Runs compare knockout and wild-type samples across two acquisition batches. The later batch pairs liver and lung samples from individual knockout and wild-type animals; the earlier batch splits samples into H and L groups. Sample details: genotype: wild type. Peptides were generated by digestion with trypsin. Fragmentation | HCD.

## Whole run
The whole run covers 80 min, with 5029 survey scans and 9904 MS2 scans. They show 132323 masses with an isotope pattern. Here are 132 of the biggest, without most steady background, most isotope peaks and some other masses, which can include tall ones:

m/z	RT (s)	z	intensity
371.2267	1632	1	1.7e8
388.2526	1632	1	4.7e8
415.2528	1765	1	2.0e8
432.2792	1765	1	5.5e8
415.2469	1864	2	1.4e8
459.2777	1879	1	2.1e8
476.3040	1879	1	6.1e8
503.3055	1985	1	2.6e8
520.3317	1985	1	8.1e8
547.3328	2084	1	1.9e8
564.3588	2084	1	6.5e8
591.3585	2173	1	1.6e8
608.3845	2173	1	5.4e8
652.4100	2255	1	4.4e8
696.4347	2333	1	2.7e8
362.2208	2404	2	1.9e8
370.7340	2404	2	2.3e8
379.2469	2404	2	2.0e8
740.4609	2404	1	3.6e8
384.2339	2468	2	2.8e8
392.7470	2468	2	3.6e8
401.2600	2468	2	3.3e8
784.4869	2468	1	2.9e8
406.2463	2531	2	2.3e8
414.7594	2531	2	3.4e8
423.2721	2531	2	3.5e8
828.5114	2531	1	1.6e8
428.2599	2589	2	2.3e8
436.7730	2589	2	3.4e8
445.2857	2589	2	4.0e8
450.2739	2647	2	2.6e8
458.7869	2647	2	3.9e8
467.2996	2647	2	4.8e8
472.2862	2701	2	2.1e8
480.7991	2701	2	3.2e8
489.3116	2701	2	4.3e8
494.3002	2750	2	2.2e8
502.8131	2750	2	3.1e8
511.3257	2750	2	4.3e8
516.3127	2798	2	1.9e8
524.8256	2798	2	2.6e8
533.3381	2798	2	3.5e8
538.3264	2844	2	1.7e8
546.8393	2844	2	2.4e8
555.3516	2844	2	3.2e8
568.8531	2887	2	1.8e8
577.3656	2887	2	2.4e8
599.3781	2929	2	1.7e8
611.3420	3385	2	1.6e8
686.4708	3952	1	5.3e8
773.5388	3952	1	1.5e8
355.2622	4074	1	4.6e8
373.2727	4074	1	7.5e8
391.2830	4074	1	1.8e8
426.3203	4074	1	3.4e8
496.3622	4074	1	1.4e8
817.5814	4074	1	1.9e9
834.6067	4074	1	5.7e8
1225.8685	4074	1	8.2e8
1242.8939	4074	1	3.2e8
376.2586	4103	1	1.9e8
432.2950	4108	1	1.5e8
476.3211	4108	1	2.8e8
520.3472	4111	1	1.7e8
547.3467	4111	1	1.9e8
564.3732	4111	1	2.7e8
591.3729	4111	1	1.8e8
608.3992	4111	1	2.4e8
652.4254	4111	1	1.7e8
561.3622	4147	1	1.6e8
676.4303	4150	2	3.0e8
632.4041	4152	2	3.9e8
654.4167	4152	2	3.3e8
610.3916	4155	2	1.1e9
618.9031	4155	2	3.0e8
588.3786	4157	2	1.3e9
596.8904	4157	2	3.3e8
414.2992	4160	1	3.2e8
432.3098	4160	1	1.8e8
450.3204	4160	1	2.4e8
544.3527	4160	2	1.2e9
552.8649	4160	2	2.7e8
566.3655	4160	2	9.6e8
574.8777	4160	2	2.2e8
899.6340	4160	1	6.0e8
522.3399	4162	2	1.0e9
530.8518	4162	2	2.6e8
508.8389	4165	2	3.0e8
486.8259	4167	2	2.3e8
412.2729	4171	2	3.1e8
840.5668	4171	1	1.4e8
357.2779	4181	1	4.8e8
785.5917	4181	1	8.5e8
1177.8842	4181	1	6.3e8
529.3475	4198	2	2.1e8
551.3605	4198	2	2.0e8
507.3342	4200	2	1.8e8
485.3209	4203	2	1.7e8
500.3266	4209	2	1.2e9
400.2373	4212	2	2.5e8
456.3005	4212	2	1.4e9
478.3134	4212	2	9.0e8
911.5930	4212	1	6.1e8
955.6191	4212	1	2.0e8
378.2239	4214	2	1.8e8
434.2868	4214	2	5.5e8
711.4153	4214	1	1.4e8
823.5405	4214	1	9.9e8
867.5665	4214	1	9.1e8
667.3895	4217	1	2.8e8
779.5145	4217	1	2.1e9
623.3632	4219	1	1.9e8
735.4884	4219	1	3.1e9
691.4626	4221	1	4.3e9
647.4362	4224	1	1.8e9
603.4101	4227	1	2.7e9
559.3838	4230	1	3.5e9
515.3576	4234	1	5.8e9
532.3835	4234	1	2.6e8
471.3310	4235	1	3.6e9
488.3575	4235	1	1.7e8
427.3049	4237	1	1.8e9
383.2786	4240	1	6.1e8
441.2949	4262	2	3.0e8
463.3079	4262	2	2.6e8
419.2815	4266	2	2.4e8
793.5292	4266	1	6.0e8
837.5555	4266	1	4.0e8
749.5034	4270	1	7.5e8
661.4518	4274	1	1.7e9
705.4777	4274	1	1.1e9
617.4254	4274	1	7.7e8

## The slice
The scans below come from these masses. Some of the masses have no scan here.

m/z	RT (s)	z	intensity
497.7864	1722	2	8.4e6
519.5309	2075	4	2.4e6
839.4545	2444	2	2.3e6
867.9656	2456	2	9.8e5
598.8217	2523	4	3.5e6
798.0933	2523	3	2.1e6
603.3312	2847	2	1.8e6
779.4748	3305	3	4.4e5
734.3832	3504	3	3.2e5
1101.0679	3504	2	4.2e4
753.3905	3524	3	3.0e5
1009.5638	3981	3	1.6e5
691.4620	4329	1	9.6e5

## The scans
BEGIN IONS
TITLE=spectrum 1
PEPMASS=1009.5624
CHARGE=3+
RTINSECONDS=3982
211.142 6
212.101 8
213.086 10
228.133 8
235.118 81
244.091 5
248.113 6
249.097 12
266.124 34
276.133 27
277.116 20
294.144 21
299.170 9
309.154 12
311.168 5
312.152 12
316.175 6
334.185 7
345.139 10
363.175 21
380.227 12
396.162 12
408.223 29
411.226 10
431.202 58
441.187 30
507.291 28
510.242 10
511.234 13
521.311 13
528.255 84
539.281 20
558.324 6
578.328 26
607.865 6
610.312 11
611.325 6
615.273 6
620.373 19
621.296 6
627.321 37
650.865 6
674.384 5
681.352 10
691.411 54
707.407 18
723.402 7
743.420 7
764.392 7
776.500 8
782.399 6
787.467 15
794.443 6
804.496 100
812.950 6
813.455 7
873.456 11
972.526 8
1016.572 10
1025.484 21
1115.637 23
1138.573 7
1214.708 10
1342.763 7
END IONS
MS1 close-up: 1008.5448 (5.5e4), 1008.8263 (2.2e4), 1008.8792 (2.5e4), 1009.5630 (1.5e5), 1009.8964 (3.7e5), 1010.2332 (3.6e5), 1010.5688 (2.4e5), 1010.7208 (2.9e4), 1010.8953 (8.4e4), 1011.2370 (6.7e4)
Ions assigned:
mz,ion
211.142,b2
212.101,int PN
213.086,int PD
228.133,int VQ
235.118,int PH
244.091,int GAD
266.124,int HQ
276.133,y2-H2O
277.116,y2-NH3
294.144,y2
299.170,int VQA
309.154,int PPN
311.168,int PNV
312.152,int PDV
334.185,int VPH
345.139,int TGAD
363.175,int PHQ
408.223,int PPNV
431.202,y3
507.291,int PPNVV
510.242,y4-H2O
511.234,y4-NH3
521.311,b5
528.255,y4
539.281,int PDVVQ
578.328,int PPNVVA
610.312,int PDVVQA
620.373,b6
627.321,y5
674.384,b7-NH3
691.411,b7
776.500,a8
787.467,b8-NH3
804.496,b8
873.456,y7
972.526,y8
1016.572,b10
1115.637,b11
1214.708,b12
1342.763,b13
ID: LPPNVVAIPDVVQAATGADILVFVVPHQF - secure, 99%

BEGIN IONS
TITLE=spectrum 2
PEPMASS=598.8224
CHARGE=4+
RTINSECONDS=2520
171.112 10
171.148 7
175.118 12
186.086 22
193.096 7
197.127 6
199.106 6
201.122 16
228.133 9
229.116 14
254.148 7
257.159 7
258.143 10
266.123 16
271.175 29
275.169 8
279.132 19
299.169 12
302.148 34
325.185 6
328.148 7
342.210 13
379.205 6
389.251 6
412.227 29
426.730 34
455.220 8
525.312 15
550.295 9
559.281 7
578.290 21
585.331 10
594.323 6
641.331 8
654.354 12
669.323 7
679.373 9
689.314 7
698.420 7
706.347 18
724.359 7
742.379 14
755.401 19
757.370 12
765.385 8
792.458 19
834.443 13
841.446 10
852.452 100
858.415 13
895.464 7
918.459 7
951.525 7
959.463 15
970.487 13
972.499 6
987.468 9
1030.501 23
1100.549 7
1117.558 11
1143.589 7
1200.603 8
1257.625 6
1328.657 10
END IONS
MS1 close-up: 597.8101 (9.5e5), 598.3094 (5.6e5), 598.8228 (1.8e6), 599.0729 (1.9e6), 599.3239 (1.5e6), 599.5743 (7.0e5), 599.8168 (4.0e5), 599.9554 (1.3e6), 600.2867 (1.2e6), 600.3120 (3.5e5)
Ions assigned:
mz,ion
186.086,b3
228.133,int GGL
257.159,y2-H2O
258.143,y2-NH3
271.175,a4
275.169,y2
299.169,b4
328.148,int PTE
379.205,int IHQ
412.227,y3
426.730,y7++
525.312,y4
578.290,int PTEIH
594.323,parent-H2O++++
654.354,y5
706.347,int PTEIHQ
755.401,y6
834.443,y7-H2O
852.452,y7
951.525,y8
987.468,b11
1100.549,b12
1328.657,b14
ID: AGGLATTGDKDILDIVPTEIHQK - secure, 99%

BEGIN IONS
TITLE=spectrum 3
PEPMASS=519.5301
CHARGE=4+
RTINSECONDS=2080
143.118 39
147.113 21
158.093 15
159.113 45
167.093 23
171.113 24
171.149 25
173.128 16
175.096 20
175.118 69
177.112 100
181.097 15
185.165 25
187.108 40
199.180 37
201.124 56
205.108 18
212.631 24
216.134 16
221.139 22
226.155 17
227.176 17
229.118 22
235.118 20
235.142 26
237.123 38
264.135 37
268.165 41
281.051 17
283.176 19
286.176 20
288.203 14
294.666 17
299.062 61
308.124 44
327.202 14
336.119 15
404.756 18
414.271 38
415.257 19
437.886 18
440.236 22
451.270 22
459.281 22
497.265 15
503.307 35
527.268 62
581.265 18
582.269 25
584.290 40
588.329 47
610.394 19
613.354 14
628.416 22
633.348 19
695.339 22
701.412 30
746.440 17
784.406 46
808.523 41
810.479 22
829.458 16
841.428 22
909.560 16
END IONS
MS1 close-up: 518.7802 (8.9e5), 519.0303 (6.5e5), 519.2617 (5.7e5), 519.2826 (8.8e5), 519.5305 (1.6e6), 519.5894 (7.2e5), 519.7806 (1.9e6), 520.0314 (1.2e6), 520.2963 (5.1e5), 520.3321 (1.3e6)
Ions assigned: nothing assigned
ID: no reliable match

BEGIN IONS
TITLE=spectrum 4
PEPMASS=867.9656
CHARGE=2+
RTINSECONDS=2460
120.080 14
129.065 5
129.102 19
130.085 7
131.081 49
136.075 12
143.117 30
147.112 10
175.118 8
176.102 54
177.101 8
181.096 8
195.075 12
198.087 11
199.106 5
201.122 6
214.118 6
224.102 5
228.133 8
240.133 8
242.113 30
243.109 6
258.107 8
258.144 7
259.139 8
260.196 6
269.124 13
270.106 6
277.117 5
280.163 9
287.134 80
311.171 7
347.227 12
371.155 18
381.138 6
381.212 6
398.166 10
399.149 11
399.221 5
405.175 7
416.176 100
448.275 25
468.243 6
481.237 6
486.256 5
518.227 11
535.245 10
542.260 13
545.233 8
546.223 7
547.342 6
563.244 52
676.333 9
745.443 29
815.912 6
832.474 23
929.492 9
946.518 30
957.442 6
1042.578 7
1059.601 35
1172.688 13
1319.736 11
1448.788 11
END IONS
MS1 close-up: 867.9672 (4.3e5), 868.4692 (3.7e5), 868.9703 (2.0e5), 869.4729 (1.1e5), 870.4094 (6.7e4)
Ions assigned:
mz,ion
120.080,immonium F
129.102,y1-H2O
130.085,y1-NH3
131.081,a1
147.112,y1
181.096,int PT-H2O
199.106,int PT
201.122,int TV
228.133,int LN
258.107,int QE
259.139,a2
260.196,y2
269.124,b2-H2O
270.106,b2-NH3
277.117,int EF
287.134,b2
347.227,y3
398.166,b3-H2O
399.149,b3-NH3
399.221,int PTVT
405.175,int QEF
416.176,b3
448.275,y4
486.256,int PTVTS
535.245,a4
545.233,b4-H2O
546.223,b4-NH3
547.342,y5
563.244,b4
676.333,b5
745.443,y7
832.474,y8
929.492,y9-NH3
946.518,y9
1042.578,y10-NH3
1059.601,y10
1172.688,y11
1448.788,y13
ID: (+57.02)-TQEFILNSPTVTSIK - favoured, 65%

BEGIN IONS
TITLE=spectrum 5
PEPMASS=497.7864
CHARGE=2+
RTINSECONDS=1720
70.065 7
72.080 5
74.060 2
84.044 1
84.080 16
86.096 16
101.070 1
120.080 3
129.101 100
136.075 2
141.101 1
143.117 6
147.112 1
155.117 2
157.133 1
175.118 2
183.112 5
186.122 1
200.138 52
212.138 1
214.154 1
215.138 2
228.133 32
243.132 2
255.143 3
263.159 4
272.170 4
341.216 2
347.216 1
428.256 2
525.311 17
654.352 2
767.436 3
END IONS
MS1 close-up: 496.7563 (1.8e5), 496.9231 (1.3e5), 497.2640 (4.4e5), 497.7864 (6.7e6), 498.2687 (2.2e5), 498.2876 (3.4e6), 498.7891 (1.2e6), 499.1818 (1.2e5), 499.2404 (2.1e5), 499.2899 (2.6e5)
Ions assigned:
mz,ion
70.065,immonium P
72.080,immonium V
84.044,immonium E-H2O
86.096,immonium L/I
129.101,a1
175.118,y1
200.138,a2
215.138,int IE-CO
228.133,b2
243.132,int IE
255.143,y2-NH3
263.159,y5++
272.170,y2
341.216,b3
428.256,y4
525.311,y5
654.352,y6
767.436,y7
ID: (+57.02)-VAIEPGVPR - favoured, 70%

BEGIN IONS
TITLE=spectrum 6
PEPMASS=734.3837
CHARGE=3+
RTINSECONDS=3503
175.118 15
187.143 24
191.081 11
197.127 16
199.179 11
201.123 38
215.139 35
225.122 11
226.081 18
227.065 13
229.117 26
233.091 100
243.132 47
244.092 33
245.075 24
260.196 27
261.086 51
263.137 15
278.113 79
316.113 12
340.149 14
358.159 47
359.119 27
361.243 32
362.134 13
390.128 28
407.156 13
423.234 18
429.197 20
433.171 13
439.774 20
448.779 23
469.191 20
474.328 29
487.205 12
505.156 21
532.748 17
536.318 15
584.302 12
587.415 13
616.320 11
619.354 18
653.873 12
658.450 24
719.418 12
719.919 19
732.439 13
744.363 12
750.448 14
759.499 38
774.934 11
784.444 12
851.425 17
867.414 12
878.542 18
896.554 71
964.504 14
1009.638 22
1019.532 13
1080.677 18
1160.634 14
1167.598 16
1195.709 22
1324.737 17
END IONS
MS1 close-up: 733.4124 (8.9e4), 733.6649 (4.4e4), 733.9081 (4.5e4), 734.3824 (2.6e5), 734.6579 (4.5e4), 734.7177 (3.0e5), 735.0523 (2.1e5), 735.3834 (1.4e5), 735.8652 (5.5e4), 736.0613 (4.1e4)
Ions assigned:
mz,ion
187.143,int LT-CO
197.127,int LT-H2O
201.123,int DL-CO
215.139,int LT
225.122,int LE-H2O
226.081,int NE-H2O
227.065,int ED-H2O
229.117,int DL
243.132,int LE
244.092,int NE
245.075,int ED
260.196,y2
261.086,b2-NH3
278.113,b2
316.113,int EDA
340.149,int EDL-H2O
358.159,int EDL
359.119,int NED
361.243,y3
390.128,b3-NH3
407.156,b3
423.234,int AIHT
429.197,int LEDA
439.774,y8-H2O++
448.779,y8++
474.328,y4
487.205,int EDLE
505.156,b4-NH3
587.415,y5
653.873,y12-H2O++
658.450,y6
719.418,y13++
719.919,y13++ M+1
759.499,y7
774.934,y14-H2O++
878.542,y8-H2O
896.554,y8
1009.638,y9
1019.532,y18++
1080.677,y10
1195.709,y11
1324.737,y12
ID: YNEDLELEDAIHTAILTLK - secure, 99%

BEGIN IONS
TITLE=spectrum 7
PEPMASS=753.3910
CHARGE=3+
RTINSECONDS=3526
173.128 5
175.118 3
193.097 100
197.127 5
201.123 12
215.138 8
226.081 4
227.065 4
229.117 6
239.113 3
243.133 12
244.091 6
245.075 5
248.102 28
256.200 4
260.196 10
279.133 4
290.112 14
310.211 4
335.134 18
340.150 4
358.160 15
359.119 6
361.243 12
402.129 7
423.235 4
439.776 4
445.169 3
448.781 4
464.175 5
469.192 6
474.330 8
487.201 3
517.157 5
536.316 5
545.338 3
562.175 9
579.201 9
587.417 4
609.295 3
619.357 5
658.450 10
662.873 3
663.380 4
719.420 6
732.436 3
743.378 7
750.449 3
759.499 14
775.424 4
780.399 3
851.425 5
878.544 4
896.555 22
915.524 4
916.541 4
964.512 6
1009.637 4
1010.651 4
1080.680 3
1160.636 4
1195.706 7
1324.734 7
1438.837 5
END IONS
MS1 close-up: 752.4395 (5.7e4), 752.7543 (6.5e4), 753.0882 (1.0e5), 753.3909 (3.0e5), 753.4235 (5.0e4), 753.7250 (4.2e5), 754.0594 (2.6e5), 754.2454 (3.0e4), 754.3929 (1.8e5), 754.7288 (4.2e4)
Compared with scan 6, the neutral mass is about 57.02 Da heavier. Shared peaks include that scan's y7, y8, y8++, y9, y10, y11, y12 and y13++. Moved by the same mass: scan 6's b2 to 335.134, b3 to 464.175.
Ions assigned:
mz,ion
193.097,a1
197.127,int LT-H2O
201.123,int DL-CO
215.138,int LT
226.081,int NE-H2O
227.065,int ED-H2O
229.117,int DL
239.113,int HT
243.133,int LE
244.091,int NE
245.075,int ED
260.196,y2
335.134,b2
340.150,int EDL-H2O
358.160,int EDL
359.119,int NED
361.243,y3
423.235,int AIHT
439.776,y8-H2O++
448.781,y8++
464.175,b3
474.330,y4
487.201,int EDLE
562.175,b4-NH3
579.201,b4
587.417,y5
658.450,y6
662.873,y12++
663.380,y12++ M+1
719.420,y13++
759.499,y7
775.424,y14-NH3++
878.544,y8-H2O
896.555,y8
1009.637,y9
1080.680,y10
1195.706,y11
1324.734,y12
ID: (+57.02)-YNEDLELEDAIHTAILTLK - favoured, 70%

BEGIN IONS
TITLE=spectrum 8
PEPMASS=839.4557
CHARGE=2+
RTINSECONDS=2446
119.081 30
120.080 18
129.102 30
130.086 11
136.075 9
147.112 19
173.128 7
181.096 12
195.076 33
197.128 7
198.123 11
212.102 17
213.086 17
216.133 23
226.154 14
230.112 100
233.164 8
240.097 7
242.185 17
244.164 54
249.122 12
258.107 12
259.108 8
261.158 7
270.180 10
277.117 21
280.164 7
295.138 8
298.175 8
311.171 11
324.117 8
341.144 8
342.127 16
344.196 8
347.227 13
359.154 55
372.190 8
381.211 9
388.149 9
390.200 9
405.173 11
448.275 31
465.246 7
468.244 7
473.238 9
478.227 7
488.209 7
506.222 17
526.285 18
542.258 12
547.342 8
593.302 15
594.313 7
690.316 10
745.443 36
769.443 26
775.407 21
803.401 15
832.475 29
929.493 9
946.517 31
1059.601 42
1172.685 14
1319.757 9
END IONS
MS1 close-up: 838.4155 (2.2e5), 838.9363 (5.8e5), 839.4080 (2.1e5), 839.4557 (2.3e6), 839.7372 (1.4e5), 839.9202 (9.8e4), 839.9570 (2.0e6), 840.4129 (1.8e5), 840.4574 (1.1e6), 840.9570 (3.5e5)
Ions assigned:
mz,ion
120.080,immonium F
129.102,y1-H2O
130.086,y1-NH3
147.112,y1
212.102,b2-H2O
213.086,b2-NH3
230.112,b2
233.164,int FI-CO
240.097,int QE-H2O
242.185,y2-H2O
249.122,int EF-CO
258.107,int QE
259.108,int EF-H2O
261.158,int FI
277.117,int EF
280.164,int PTV-H2O
298.175,int PTV
341.144,b3-H2O
342.127,b3-NH3
347.227,y3
359.154,b3
372.190,int EFI-H2O
390.200,int EFI
405.173,int QEF
448.275,y4
465.246,y9-NH3++
478.227,a4
488.209,b4-H2O
506.222,b4
547.342,y5
745.443,y7
832.475,y8
929.493,y9-NH3
946.517,y9
1059.601,y10
1172.685,y11
1319.757,y12
ID: TQEFILNSPTVTSIK - secure, 99%

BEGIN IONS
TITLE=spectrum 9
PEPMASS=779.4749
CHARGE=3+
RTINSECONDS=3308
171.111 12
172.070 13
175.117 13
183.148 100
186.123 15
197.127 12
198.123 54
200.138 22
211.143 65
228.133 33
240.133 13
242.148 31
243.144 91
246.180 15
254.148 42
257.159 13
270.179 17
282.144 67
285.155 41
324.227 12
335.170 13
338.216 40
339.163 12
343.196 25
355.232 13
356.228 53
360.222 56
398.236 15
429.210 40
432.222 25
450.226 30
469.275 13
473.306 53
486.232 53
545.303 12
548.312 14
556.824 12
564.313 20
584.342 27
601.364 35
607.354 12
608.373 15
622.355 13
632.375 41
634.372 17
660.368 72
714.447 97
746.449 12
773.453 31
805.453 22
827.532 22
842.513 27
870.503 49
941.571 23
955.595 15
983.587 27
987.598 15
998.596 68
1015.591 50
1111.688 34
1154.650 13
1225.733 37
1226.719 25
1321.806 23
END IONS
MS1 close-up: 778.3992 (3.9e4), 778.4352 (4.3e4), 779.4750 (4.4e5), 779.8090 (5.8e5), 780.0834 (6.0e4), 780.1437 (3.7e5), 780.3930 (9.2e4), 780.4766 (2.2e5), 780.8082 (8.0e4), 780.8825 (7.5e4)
Ions assigned:
mz,ion
171.111,int IG
172.070,int GN
183.148,int LP-CO
200.138,int NI-CO
211.143,int LP
228.133,int NI
242.148,int LQ
243.144,b2
246.180,y2
285.155,int IGN
324.227,int LPI
338.216,b3-H2O
343.196,y3-NH3
355.232,int ILQ
356.228,b3
360.222,y3
398.236,int IIGN
469.275,int NILQ
473.306,y4
548.312,b11-NH3++
556.824,b11++
584.342,y5-NH3
601.364,y5
607.354,b6
608.373,int PIIGNI
714.447,y6
805.453,b8
827.532,y7
941.571,y8
987.598,a10
998.596,y9
1015.591,b10
1111.688,y10
1225.733,b12
1321.806,y12
ID: (+57.02)-GKLPPGPTPLPIIGNILQINVK - uncertain, 60%

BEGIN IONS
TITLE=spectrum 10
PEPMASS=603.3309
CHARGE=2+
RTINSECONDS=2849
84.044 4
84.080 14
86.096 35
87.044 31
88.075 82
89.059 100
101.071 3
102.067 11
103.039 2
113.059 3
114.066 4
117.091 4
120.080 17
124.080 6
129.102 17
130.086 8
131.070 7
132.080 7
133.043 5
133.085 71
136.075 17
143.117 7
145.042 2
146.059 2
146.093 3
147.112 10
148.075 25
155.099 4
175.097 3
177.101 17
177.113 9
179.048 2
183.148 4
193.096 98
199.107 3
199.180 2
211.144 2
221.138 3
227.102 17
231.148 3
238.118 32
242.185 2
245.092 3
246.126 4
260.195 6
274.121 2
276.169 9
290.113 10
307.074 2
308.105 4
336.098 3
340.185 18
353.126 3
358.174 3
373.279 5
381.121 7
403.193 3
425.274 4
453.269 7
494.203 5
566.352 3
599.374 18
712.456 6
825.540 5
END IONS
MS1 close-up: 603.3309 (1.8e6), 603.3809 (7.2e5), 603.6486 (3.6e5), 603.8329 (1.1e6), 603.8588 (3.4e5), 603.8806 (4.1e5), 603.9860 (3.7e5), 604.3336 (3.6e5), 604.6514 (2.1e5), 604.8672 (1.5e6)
Ions assigned:
mz,ion
84.044,immonium E-H2O
84.080,immonium K-NH3
86.096,immonium L/I
129.102,y1-H2O
130.086,y1-NH3
133.043,immonium C(cam)
136.075,immonium Y
147.112,y1
193.096,a1
242.185,y2-H2O
260.195,y2
340.185,int LPE
353.126,a2
373.279,y3
381.121,b2
453.269,int LLPE
494.203,b3
599.374,y5
712.456,y6
825.540,y7
ID: (+57.02)-YC(+57.02)LLPEILK - favoured, 75%

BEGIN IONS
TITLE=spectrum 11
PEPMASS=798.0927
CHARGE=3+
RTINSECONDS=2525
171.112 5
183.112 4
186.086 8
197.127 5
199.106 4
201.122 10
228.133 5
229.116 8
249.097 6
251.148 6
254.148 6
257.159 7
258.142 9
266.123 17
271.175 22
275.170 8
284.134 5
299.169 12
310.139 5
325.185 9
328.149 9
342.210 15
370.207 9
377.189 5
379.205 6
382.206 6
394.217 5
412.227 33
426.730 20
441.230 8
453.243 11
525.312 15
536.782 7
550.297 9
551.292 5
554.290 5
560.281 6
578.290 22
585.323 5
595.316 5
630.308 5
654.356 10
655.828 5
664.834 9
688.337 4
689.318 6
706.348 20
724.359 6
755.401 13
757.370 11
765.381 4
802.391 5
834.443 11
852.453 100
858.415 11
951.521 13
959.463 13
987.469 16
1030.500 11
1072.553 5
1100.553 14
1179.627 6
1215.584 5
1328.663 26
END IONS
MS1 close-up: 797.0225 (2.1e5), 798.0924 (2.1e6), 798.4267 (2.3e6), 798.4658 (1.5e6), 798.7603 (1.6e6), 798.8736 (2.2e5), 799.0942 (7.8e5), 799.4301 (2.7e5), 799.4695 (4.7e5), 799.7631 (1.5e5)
The same neutral mass as scan 2, at another charge and at about the same time. Shared peaks include that scan's y2, y3, y4, y5, y6, y7, y7++ and y8.
Ions assigned:
mz,ion
171.112,int GL
186.086,b3
197.127,int VP
199.106,int PT
201.122,int DI-CO
228.133,int GGL
229.116,int DI
251.148,int IH
257.159,y2-H2O
258.142,y2-NH3
266.123,int HQ
271.175,a4
275.170,y2
299.169,b4
310.139,int PTE-H2O
328.149,int PTE
342.210,a5
370.207,b5
379.205,int IHQ
394.217,y3-H2O
412.227,y3
426.730,y7++
441.230,int PTEI
453.243,b6-H2O
525.312,y4
554.290,b7-H2O
578.290,int PTEIH
654.356,y5
655.828,b14-H2O++
664.834,b14++
706.348,int PTEIHQ
755.401,y6
834.443,y7-H2O
852.453,y7
951.521,y8
987.469,b11
1072.553,a12
1100.553,b12
1179.627,y10
1328.663,b14
ID: AGGLATTGDKDILDIVPTEIHQK - secure, 99%

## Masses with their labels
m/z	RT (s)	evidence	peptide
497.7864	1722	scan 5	(+57.02)-VAIEPGVPR (uncertain)
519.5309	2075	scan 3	no label
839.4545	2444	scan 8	TQEFILNSPTVTSIK
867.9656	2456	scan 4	(+57.02)-TQEFILNSPTVTSIK (uncertain)
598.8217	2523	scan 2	AGGLATTGDKDILDIVPTEIHQK
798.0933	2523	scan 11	AGGLATTGDKDILDIVPTEIHQK
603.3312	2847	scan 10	(+57.02)-YC(+57.02)LLPEILK (uncertain)
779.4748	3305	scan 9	(+57.02)-GKLPPGPTPLPIIGNILQINVK (uncertain)
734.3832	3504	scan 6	YNEDLELEDAIHTAILTLK
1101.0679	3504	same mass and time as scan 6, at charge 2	YNEDLELEDAIHTAILTLK
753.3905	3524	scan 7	(+57.02)-YNEDLELEDAIHTAILTLK (uncertain)
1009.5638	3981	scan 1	LPPNVVAIPDVVQAATGADILVFVVPHQF
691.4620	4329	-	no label